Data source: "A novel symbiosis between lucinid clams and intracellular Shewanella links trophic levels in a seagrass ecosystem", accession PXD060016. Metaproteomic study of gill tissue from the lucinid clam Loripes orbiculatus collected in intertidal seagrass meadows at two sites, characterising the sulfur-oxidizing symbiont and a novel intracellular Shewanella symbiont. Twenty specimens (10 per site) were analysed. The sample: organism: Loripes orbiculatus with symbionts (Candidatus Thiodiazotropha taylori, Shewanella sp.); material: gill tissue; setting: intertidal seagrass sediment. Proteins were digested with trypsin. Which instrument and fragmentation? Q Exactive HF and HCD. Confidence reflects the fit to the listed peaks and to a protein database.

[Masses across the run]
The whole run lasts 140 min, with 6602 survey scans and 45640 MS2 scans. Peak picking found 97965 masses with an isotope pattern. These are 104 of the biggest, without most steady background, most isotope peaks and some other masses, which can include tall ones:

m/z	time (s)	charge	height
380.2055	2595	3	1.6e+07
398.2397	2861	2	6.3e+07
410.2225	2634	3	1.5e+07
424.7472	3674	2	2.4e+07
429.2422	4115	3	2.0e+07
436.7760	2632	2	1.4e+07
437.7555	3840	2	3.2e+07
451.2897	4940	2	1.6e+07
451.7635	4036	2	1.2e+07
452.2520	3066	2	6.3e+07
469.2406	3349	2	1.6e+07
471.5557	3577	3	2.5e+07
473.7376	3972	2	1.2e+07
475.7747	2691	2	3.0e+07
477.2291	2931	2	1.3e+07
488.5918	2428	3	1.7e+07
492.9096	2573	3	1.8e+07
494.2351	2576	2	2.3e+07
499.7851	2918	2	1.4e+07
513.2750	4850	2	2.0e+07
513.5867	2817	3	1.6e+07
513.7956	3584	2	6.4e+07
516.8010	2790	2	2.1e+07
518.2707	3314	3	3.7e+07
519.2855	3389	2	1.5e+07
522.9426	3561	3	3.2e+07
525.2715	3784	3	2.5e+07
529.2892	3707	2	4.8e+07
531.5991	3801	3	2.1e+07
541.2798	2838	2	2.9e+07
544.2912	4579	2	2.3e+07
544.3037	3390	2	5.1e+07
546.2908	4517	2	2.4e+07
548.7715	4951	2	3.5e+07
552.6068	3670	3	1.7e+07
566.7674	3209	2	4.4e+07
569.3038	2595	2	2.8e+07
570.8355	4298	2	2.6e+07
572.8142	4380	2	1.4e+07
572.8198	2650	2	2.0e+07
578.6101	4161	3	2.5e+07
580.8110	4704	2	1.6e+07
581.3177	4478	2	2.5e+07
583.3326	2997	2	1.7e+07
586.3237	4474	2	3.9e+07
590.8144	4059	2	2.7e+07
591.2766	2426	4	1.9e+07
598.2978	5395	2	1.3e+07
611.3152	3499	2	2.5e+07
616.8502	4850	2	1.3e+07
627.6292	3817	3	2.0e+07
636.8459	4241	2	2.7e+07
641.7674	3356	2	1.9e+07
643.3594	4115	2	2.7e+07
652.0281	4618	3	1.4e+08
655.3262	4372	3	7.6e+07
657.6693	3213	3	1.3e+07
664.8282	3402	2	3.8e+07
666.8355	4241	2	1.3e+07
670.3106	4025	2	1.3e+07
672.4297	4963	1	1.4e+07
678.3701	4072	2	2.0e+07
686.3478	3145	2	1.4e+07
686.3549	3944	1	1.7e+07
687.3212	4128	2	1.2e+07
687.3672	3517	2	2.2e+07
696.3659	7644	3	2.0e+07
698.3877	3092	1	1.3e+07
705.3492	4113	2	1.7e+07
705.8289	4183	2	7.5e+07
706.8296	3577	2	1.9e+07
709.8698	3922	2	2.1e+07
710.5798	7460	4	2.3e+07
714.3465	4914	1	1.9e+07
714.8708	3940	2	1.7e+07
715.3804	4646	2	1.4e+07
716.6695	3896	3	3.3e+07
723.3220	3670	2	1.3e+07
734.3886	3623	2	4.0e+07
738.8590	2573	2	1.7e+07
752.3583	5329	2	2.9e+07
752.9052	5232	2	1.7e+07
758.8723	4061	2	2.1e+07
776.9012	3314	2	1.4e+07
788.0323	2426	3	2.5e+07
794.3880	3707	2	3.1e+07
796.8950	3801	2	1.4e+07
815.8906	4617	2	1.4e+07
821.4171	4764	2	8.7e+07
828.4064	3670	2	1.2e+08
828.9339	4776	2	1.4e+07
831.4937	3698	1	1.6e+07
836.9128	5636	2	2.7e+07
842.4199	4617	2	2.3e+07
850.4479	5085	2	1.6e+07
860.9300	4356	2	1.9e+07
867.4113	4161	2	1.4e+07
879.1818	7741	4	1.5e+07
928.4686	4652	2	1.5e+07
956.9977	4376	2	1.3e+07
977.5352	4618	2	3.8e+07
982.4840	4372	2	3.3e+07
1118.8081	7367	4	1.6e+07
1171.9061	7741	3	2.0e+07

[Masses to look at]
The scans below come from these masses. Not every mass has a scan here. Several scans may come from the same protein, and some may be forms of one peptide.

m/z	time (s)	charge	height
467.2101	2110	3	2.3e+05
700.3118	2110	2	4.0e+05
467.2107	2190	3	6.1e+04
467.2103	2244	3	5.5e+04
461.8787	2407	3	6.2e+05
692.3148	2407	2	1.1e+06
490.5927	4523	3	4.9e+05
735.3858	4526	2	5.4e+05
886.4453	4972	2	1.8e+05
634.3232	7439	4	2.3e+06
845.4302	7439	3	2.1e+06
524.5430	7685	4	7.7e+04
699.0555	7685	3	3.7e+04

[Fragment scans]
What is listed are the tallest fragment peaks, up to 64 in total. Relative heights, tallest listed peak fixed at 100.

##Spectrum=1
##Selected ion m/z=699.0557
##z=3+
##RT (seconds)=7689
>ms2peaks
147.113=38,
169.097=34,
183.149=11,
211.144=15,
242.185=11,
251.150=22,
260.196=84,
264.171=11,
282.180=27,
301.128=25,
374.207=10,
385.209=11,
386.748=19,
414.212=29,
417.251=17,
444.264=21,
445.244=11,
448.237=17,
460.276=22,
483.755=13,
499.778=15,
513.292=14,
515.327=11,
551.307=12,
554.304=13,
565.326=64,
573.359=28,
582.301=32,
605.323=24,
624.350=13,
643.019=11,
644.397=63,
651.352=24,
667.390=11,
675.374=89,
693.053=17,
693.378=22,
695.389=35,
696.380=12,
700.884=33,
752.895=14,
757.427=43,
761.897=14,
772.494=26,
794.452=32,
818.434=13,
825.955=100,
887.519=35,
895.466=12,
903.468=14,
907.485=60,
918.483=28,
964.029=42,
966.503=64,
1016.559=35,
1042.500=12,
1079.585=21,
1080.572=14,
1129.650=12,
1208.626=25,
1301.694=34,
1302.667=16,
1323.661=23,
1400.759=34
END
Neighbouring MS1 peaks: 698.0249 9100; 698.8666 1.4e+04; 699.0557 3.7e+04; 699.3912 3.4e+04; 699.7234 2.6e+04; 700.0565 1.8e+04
Top hit: APLYHLVGDIEDKALAELK, probability 0.99
Protein: Adenylyl-sulfate reductase subunit alpha (aprA, A0A9E4N5I0, Candidatus Thiodiazotropha)
Identified fragments: y(1) (147.113); y(2) (260.196); y(4) (460.276); y(5) (573.359); y(6) (644.397); y(7) (772.494); y(7)(2+) (386.748); y(8) (887.519); y(8)(2+) (444.264); y(9) (1016.559); y(10) (1129.650); y(10)(2+) (565.326); y(12) (1301.694); y(12)(2+) (651.352); y(13) (1400.759); y(13)(2+) (700.884); y(14)(2+) (757.427); y(15)(2+) (825.955); y(16)(2+) (907.485); y(16)(3+) (605.323); y(17)(2+) (964.029); y(17)(3+) (643.019); y(18)(3+) (675.374); b(2) (169.097); b(3) (282.180); b(4) (445.244); b(5) (582.301); b(6) (695.389); b(7) (794.452); b(9) (966.503); b(9)(2+) (483.755); b(10) (1079.585); b(11) (1208.626); b(12) (1323.661); b(14)(2+) (761.897); b(15)(2+) (818.434); b(17)(2+) (918.483); y(2)-H2O (242.185); y(9)-H2O(2+) (499.778); b(3)-H2O (264.171); b(14)-H2O(2+) (752.895); a(4) (417.251); a(5) (554.304); a(6) (667.390); precursor-H2O(3+) (693.053); precursor-NH3(3+) (693.378); PL-CO internal (183.149); PL internal (211.144); HL internal (251.150); YH internal (301.128); PLY internal (374.207); LVGD internal (385.209); LYH internal (414.212); PLYHL internal (624.350)

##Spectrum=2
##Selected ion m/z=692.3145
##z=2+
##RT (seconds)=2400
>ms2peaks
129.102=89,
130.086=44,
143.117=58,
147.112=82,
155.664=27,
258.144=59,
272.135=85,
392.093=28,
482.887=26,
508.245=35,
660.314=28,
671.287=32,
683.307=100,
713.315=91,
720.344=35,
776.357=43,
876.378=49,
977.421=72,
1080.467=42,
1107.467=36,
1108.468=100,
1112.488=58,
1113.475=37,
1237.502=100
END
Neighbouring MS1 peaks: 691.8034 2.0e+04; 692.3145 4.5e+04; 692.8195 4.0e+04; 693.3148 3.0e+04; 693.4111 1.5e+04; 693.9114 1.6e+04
Top hit: RDPASGEYTMEK, probability 0.99
Protein: Adenylyl-sulfate reductase subunit alpha (aprA, A0A9E4N5I0, Candidatus Thiodiazotropha)
Identified fragments: y(1) (147.112); y(4) (508.245); y(10) (1112.488); b(2) (272.135); b(7) (713.315); b(8) (876.378); b(9) (977.421); b(10) (1108.468); b(11) (1237.502); y(1)-H2O (129.102); y(1)-NH3 (130.086); y(2)-H2O (258.144); a(10) (1080.467); precursor-H2O(2+) (683.307)

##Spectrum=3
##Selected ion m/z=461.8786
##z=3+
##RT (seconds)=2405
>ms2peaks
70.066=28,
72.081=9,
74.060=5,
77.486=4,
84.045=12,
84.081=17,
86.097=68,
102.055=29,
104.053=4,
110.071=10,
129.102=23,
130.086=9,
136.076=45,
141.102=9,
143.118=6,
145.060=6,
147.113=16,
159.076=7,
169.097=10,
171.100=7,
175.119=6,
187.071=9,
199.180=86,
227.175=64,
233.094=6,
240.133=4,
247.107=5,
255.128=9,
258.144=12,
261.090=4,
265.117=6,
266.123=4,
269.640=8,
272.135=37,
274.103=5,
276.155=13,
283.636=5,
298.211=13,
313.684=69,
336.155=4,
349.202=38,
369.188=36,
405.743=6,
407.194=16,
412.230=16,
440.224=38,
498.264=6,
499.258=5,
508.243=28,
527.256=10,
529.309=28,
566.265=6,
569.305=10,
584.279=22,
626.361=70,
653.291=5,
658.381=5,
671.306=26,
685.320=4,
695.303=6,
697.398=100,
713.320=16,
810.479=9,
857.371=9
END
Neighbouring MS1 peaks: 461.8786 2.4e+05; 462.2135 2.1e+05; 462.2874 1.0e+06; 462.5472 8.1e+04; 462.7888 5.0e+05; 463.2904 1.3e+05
Same neutral mass as scan 2, at another charge and at about the same time. Shared peaks include scan 2's b(2), b(7), y(1) and y(4).
Top hit: RDPASGEYTMEK, probability 0.99
Protein: Adenylyl-sulfate reductase subunit alpha (aprA, A0A9E4N5I0, Candidatus Thiodiazotropha)
Identified fragments: y(1) (147.113); y(1)(2+) (74.060); y(2) (276.155); y(3) (407.194); y(4) (508.243); y(5) (671.306); y(5)(2+) (336.155); y(7) (857.371); b(2) (272.135); b(3) (369.188); b(4) (440.224); b(5) (527.256); b(6) (584.279); b(7) (713.320); y(1)-H2O (129.102); y(1)-NH3 (130.086); y(2)-H2O (258.144); y(5)-H2O (653.291); b(5)-H2O(2+) (255.128); b(6)-H2O (566.265); b(6)-H2O(2+) (283.636); b(7)-H2O (695.303); a(4) (412.230); a(5) (499.258); SGE internal (274.103); imm. P (70.066); imm. E-H2O (84.045); imm. K-NH3 (84.081); imm. E (102.055); imm. M (104.053); imm. Y (136.076)

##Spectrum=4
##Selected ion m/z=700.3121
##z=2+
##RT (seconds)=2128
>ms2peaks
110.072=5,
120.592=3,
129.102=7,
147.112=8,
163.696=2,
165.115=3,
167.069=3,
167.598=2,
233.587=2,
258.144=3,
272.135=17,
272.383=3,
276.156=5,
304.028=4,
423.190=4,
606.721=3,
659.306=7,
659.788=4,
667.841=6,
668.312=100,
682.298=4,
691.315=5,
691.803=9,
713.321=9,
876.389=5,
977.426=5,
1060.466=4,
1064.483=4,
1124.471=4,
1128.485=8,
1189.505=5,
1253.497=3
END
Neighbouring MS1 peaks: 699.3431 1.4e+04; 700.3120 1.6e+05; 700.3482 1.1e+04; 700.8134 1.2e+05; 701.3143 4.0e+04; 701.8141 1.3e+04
Relative to scan 2, the neutral mass is about 16.00 Da heavier. Recurring here: that scan's b(2), b(7), b(8), b(9) and y(1). Moved by the same mass: scan 2's b(10) to 1124.471, b(11) to 1253.497, y(10) to 1128.485.
Top hit: RDPASGEYTM[Oxidation]EK, probability 0.99
Protein: Adenylyl-sulfate reductase subunit alpha (aprA, A0A9E4N5I0, Candidatus Thiodiazotropha)
Identified fragments: y(1) (147.112); y(2) (276.156); y(3) (423.190); y(10) (1128.485); b(2) (272.135); b(7) (713.321); b(8) (876.389); b(9) (977.426); b(10) (1124.471); b(11) (1253.497); y(1)-H2O (129.102); y(2)-H2O (258.144); y(10)-CH4SO (1064.483); b(10)-CH4SO (1060.466); b(11)-CH4SO (1189.505); precursor-CH4SO(2+) (668.312); precursor-H2O(2+) (691.315); precursor-NH3(2+) (691.803)

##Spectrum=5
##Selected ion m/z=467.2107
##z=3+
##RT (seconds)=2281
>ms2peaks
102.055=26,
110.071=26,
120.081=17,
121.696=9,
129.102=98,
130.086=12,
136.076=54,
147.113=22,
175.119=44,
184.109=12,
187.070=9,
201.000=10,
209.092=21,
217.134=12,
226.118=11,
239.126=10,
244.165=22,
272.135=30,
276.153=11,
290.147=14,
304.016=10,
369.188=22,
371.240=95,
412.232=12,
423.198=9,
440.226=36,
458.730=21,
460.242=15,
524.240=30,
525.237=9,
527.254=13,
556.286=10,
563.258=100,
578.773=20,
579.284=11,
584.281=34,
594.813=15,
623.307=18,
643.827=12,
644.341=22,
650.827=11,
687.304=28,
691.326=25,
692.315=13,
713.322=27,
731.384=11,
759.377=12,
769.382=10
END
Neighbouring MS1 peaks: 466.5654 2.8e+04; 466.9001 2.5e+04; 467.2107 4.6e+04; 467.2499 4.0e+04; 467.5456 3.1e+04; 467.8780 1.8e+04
Same neutral mass as scan 4, in a different charge state, but 3 min later. Recurring here: that scan's b(2), b(7), y(1) and y(2).
Top hit: RDPASGEYTM[Oxidation]EK, probability 0.99
Protein: Adenylyl-sulfate reductase subunit alpha (aprA, A0A9E4N5I0, Candidatus Thiodiazotropha)
Identified fragments: y(1) (147.113); y(2) (276.153); y(4) (524.240); y(5) (687.304); b(2) (272.135); b(3) (369.188); b(4) (440.226); b(5) (527.254); b(6) (584.281); b(7) (713.322); y(1)-H2O (129.102); y(1)-NH3 (130.086); y(4)-CH4SO (460.242); y(5)-CH4SO (623.307); a(4) (412.232); a(6) (556.286); imm. E (102.055); imm. Y (136.076)

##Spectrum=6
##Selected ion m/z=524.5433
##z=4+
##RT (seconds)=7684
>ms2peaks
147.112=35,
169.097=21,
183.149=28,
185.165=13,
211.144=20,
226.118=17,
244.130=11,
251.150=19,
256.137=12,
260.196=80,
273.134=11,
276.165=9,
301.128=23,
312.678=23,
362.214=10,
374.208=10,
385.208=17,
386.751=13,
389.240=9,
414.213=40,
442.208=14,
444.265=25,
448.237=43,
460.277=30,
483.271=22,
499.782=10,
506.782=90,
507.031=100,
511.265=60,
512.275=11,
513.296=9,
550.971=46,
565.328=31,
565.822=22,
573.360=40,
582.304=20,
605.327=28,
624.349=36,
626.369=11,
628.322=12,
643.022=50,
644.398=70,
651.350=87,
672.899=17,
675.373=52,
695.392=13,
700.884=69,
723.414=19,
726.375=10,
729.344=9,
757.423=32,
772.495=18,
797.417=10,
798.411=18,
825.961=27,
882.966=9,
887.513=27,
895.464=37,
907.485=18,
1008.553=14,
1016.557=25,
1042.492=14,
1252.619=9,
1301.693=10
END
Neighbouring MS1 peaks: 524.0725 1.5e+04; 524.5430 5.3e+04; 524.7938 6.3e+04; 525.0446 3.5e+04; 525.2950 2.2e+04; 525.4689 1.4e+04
Same neutral mass as scan 1, at another charge and at about the same time. Shared peaks include scan 1's y(12)(2+), y(13)(2+), y(14)(2+), y(15)(2+), y(16)(2+), y(16)(3+), y(17)(3+) and y(18)(3+).
Top hit: APLYHLVGDIEDKALAELK, probability 0.99
Protein: Adenylyl-sulfate reductase subunit alpha (aprA, A0A9E4N5I0, Candidatus Thiodiazotropha)
Identified fragments: y(1) (147.112); y(2) (260.196); y(3) (389.240); y(4) (460.277); y(5) (573.360); y(6) (644.398); y(7) (772.495); y(7)(2+) (386.751); y(8) (887.513); y(8)(2+) (444.265); y(9) (1016.557); y(10)(2+) (565.328); y(12) (1301.693); y(12)(2+) (651.350); y(13)(2+) (700.884); y(14)(2+) (757.423); y(15)(2+) (825.961); y(15)(3+) (550.971); y(16)(2+) (907.485); y(16)(3+) (605.327); y(17)(3+) (643.022); y(18)(3+) (675.373); y(18)(4+) (506.782); b(2) (169.097); b(5) (582.304); b(6) (695.392); b(13)(2+) (726.375); y(9)-H2O(2+) (499.782); PL-CO internal (183.149); PL internal (211.144); DK internal (244.130); HL internal (251.150); YH-CO internal (273.134); YH internal (301.128); PLY internal (374.208); LVGD internal (385.208); LYH internal (414.213); PLYH internal (511.265); PLYHL internal (624.349); PLYHLV internal (723.414); y(18)(4+) M+1 (507.031)

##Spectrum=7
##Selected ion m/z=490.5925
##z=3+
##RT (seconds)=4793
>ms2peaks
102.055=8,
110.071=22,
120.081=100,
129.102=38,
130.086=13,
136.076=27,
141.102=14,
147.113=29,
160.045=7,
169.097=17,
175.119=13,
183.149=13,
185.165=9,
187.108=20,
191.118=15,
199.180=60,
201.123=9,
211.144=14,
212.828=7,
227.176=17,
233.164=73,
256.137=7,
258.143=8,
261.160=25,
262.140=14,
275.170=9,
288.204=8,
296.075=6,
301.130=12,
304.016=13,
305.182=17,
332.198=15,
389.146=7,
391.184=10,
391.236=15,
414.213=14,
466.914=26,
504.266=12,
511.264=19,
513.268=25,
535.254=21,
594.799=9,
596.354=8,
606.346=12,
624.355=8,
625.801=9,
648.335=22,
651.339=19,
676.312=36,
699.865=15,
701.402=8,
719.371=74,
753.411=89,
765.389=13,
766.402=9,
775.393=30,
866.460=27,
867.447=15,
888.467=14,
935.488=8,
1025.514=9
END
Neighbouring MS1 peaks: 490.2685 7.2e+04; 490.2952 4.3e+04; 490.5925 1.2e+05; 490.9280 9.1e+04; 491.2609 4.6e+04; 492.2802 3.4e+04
Against scan 6, the neutral mass is about 625.39 Da lighter. The peaks in common include scan 6's b(2) and y(1). Shifted by that mass, divided by the ion's charge: scan 6's y(12) to 676.312 (y(6) here), y(15)(2+) to 513.268 (y(9)(2+) here), y(16)(2+) to 594.799 (y(10)(2+) here), y(18)(3+) to 466.914 (y(12)(3+) here).
Top hit: APLYHLVGDIEDK, probability 0.99
Protein: Adenylyl-sulfate reductase subunit alpha (aprA, A0A9E4N5I0, Candidatus Thiodiazotropha)
Identified fragments: y(1) (147.113); y(2) (262.140); y(3) (391.184); y(4) (504.266); y(6) (676.312); y(7) (775.393); y(8) (888.467); y(9) (1025.514); y(9)(2+) (513.268); y(10)(2+) (594.799); y(11)(2+) (651.339); y(12)(2+) (699.865); y(12)(3+) (466.914); b(2) (169.097); y(1)-H2O (129.102); y(1)-NH3 (130.086); a(2) (141.102); LYH internal (414.213); PLYH internal (511.264); PLYHL internal (624.355); imm. E (102.055); imm. H (110.071); imm. Y (136.076)

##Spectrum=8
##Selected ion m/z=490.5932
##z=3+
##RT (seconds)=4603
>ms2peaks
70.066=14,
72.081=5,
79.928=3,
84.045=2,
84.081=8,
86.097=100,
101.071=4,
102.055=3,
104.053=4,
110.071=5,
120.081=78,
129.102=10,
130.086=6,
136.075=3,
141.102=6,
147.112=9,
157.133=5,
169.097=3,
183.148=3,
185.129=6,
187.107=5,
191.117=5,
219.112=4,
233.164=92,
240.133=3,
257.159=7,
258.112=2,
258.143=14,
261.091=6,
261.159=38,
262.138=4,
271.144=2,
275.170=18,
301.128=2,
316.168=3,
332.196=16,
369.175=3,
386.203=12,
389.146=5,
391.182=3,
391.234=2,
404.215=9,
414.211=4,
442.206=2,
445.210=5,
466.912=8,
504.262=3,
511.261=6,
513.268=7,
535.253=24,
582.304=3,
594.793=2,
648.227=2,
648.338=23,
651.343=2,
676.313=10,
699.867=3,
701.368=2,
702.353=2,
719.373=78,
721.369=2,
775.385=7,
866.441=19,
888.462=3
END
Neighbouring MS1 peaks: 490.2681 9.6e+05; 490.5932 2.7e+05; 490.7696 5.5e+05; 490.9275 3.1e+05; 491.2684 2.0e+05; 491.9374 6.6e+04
Same precursor as scan 7, but 3 min earlier. Recurring here: scan 7's y(6), y(7), y(8), y(9)(2+), y(10)(2+), y(11)(2+), y(12)(2+) and y(12)(3+).
Top hit: APLYHLVGDIEDK, probability 0.99
Protein: Adenylyl-sulfate reductase subunit alpha (aprA, A0A9E4N5I0, Candidatus Thiodiazotropha)
Identified fragments: y(1) (147.112); y(2) (262.138); y(3) (391.182); y(4) (504.262); y(6) (676.313); y(7) (775.385); y(8) (888.462); y(9)(2+) (513.268); y(10)(2+) (594.793); y(11)(2+) (651.343); y(12)(2+) (699.867); y(12)(3+) (466.912); b(2) (169.097); b(5) (582.304); y(1)-H2O (129.102); y(1)-NH3 (130.086); a(2) (141.102); LYH internal (414.211); imm. P (70.066); imm. V (72.081); imm. E-H2O (84.045); imm. K-NH3 (84.081); imm. L/I (86.097); imm. E (102.055); imm. H (110.071); imm. Y (136.075)

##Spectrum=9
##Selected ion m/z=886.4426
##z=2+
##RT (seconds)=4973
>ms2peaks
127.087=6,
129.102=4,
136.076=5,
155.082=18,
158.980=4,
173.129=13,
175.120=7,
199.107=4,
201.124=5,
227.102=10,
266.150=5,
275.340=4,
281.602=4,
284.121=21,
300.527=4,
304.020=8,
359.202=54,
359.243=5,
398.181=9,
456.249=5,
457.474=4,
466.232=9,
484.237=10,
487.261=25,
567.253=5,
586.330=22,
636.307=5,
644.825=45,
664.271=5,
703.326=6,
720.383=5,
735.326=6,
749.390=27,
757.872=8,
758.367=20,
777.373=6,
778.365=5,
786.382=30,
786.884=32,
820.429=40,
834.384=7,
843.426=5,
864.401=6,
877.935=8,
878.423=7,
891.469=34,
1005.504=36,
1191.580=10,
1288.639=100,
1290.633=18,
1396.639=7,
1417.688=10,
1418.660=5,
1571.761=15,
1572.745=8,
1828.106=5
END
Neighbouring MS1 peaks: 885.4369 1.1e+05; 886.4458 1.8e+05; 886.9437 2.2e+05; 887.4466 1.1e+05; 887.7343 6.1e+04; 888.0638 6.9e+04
Top hit: SIGPEPWNAAYVQPSR, probability 0.99
Protein: Glycine--tRNA ligase alpha subunit (JAZ07_17945, A0A9E4T729, Candidatus Thiodiazotropha)
Identified fragments: y(1) (175.120); y(3) (359.202); y(4) (487.261); y(5) (586.330); y(6) (749.390); y(7) (820.429); y(8) (891.469); y(9) (1005.504); y(10) (1191.580); y(11) (1288.639); y(11)(2+) (644.825); y(12) (1417.688); y(13)(2+) (757.872); y(14) (1571.761); y(14)(2+) (786.382); b(2) (201.124); b(5) (484.237); y(11)-NH3(2+) (636.307); y(14)-H2O(2+) (777.373); b(5)-H2O (466.232); b(8)-NH3 (864.401); b(13)-NH3 (1396.639); a(2) (173.129); precursor-NH3(2+) (877.935); GP-CO internal (127.087); GP internal (155.082); PE-CO internal (199.107); PE internal (227.102); GPE internal (284.121); PWN internal (398.181); imm. Y (136.076); y(14)(2+) M+1 (786.884)

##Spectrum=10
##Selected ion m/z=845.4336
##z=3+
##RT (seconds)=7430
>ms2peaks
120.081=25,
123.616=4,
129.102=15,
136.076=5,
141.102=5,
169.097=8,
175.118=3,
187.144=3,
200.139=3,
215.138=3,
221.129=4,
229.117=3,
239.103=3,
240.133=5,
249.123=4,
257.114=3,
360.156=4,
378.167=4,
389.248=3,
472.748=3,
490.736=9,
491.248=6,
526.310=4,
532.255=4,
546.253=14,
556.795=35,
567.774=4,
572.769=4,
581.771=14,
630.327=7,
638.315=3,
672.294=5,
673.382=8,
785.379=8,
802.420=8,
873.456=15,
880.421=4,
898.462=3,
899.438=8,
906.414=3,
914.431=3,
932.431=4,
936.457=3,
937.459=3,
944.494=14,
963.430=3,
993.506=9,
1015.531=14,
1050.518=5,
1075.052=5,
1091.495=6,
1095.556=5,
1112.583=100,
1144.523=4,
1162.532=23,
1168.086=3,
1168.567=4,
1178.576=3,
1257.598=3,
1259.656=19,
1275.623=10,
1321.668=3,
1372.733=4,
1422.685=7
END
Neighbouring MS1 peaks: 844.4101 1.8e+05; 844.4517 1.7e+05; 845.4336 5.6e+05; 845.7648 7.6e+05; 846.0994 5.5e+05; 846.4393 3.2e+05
Top hit: FTELKGDDGKALFPAAAEFHTLR, probability 0.90
Protein: Dissimilatory-type sulfite reductase subunit alpha (dsrA, A0A9E4MVP3, Candidatus Thiodiazotropha)
Identified fragments: y(1) (175.118); y(3) (389.248); y(4) (526.310); y(5) (673.382); y(6) (802.420); y(7) (873.456); y(8) (944.494); y(8)(2+) (472.748); y(9) (1015.531); y(10) (1112.583); y(10)(2+) (556.795); y(11) (1259.656); y(11)(2+) (630.327); y(12) (1372.733); b(2) (249.123); b(3) (378.167); b(4) (491.248); b(8) (906.414); b(9) (963.430); y(10)-NH3 (1095.556); b(3)-H2O (360.156); a(2) (221.129); PA-CO internal (141.102); PA internal (169.097); TL-CO internal (187.144); KA internal (200.139); TL internal (215.138); PAA internal (240.133); imm. F (120.081)

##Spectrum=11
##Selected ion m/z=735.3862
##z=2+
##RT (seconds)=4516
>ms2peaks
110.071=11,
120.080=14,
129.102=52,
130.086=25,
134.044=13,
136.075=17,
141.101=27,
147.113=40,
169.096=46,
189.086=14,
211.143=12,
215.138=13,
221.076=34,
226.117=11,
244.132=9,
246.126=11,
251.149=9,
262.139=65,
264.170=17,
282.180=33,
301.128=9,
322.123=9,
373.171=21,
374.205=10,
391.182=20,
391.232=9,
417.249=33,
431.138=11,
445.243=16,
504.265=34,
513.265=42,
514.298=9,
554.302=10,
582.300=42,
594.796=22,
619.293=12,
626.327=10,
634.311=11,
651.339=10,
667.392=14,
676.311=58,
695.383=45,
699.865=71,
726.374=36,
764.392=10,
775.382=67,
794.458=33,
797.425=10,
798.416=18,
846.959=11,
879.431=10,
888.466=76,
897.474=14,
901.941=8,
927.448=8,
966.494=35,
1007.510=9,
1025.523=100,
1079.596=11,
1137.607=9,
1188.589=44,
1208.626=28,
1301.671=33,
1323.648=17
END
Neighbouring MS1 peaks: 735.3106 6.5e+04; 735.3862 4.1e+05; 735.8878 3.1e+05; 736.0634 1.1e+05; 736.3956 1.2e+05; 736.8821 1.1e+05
Same neutral mass as scan 8, at another charge. The peaks in common include scan 8's y(4), y(6), y(7), y(8), y(9)(2+), y(10)(2+), y(11)(2+) and y(12)(2+).
Top hit: APLYHLVGDIEDK, probability 0.99
Protein: Adenylyl-sulfate reductase subunit alpha (aprA, A0A9E4N5I0, Candidatus Thiodiazotropha)
Identified fragments: y(1) (147.113); y(2) (262.139); y(3) (391.182); y(4) (504.265); y(5) (619.293); y(6) (676.311); y(7) (775.382); y(8) (888.466); y(9) (1025.523); y(9)(2+) (513.265); y(10) (1188.589); y(10)(2+) (594.796); y(11) (1301.671); y(11)(2+) (651.339); y(12)(2+) (699.865); b(2) (169.096); b(3) (282.180); b(4) (445.243); b(5) (582.300); b(6) (695.383); b(7) (794.458); b(9) (966.494); b(10) (1079.596); b(11) (1208.626); b(12) (1323.648); y(1)-H2O (129.102); y(1)-NH3 (130.086); y(3)-H2O (373.171); y(9)-H2O (1007.510); b(3)-H2O (264.170); a(2) (141.101); a(4) (417.249); a(6) (667.392); precursor-H2O(2+) (726.374); PL internal (211.143); HL internal (251.149); YH internal (301.128); PLY internal (374.205); imm. H (110.071); imm. Y (136.075)

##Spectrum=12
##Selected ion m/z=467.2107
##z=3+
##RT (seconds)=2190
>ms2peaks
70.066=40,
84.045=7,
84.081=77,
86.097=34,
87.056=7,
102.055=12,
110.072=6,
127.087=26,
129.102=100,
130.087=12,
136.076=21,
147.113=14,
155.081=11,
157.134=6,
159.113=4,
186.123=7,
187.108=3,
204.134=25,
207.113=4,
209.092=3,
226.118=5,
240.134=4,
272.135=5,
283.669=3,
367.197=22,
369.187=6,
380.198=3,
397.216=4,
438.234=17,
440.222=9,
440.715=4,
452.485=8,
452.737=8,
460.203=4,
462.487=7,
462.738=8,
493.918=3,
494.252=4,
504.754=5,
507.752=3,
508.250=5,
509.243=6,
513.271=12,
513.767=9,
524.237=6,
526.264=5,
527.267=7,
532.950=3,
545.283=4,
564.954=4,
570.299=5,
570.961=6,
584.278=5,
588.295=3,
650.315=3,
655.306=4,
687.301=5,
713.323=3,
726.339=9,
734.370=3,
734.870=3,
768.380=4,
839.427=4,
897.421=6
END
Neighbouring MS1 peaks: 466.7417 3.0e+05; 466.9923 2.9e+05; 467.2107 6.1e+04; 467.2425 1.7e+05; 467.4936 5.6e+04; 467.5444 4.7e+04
Same precursor as scan 5, but 2 min earlier. Shared peaks include scan 5's b(2), b(3), b(4), b(6), b(7), y(1), y(4) and y(5).
Top hit: RDPASGEYTM[Oxidation]EK, probability 0.99
Protein: Adenylyl-sulfate reductase subunit alpha (aprA, A0A9E4N5I0, Candidatus Thiodiazotropha)
Identified fragments: y(1) (147.113); y(4) (524.237); y(5) (687.301); b(2) (272.135); b(3) (369.187); b(4) (440.222); b(6) (584.278); b(7) (713.323); y(1)-H2O (129.102); y(1)-NH3 (130.087); b(5)-H2O (509.243); imm. P (70.066); imm. E-H2O (84.045); imm. K-NH3 (84.081); imm. E (102.055); imm. Y (136.076)

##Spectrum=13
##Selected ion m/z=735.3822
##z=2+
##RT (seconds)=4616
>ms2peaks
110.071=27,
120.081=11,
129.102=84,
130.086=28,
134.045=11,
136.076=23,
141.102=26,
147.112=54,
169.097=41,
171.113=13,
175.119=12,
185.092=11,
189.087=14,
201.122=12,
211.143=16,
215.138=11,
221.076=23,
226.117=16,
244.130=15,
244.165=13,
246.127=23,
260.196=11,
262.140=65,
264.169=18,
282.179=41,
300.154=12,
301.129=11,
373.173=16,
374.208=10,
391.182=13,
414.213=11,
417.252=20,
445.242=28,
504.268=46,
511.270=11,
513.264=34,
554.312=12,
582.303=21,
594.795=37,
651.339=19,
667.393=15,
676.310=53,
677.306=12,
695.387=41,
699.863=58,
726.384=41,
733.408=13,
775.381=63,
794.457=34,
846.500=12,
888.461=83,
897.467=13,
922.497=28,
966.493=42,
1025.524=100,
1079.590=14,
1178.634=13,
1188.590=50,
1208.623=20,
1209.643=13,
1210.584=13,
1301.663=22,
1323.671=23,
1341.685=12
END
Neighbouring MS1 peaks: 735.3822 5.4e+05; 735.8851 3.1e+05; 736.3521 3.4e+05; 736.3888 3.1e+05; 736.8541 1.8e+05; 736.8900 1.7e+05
Same neutral mass as scan 7, in a different charge state, but 3 min earlier. Shared peaks include scan 7's y(6), y(7), y(8), y(9), y(9)(2+), y(10)(2+), y(11)(2+) and y(12)(2+).
Top hit: APLYHLVGDIEDK, probability 0.90
Protein: Adenylyl-sulfate reductase subunit alpha (aprA, A0A9E4N5I0, Candidatus Thiodiazotropha)
Identified fragments: y(1) (147.112); y(2) (262.140); y(3) (391.182); y(4) (504.268); y(6) (676.310); y(7) (775.381); y(8) (888.461); y(9) (1025.524); y(9)(2+) (513.264); y(10) (1188.590); y(10)(2+) (594.795); y(11) (1301.663); y(11)(2+) (651.339); y(12)(2+) (699.863); b(2) (169.097); b(3) (282.179); b(4) (445.242); b(5) (582.303); b(6) (695.387); b(7) (794.457); b(9) (966.493); b(10) (1079.590); b(11) (1208.623); b(12) (1323.671); y(1)-H2O (129.102); y(1)-NH3 (130.086); y(2)-H2O (244.130); y(3)-H2O (373.173); b(3)-H2O (264.169); a(2) (141.102); a(6) (667.393); precursor-H2O(2+) (726.384); PL internal (211.143); YH internal (301.129); PLY internal (374.208); LYH internal (414.213); imm. H (110.071); imm. Y (136.076)

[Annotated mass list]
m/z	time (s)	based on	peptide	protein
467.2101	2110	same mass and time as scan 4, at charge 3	RDPASGEYTM[Oxidation]EK	aprA
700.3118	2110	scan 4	RDPASGEYTM[Oxidation]EK	aprA
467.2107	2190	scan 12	RDPASGEYTM[Oxidation]EK	aprA
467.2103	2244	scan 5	RDPASGEYTM[Oxidation]EK	aprA
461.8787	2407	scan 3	RDPASGEYTMEK	aprA
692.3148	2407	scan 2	RDPASGEYTMEK	aprA
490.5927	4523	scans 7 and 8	APLYHLVGDIEDK	aprA
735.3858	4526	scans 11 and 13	APLYHLVGDIEDK	aprA
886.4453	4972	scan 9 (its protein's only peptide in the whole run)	SIGPEPWNAAYVQPSR	Glycine--tRNA ligase alpha subunit (A0A9E4T729) (rests on one peptide)
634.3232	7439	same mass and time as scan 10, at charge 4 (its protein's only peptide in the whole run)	FTELKGDDGKALFPAAAEFHTLR	dsrA (rests on one peptide)
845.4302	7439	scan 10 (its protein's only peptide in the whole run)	FTELKGDDGKALFPAAAEFHTLR	dsrA (rests on one peptide)
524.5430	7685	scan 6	APLYHLVGDIEDKALAELK	aprA
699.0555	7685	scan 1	APLYHLVGDIEDKALAELK	aprA

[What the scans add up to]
- Scans 1, 2, 3, 4, 5, 6, 7, 8, 11, 12 and 13: 3 peptides of Adenylyl-sulfate reductase subunit alpha (aprA, A0A9E4N5I0, Candidatus Thiodiazotropha). These scans cover residues 600-630 of its 635 residues.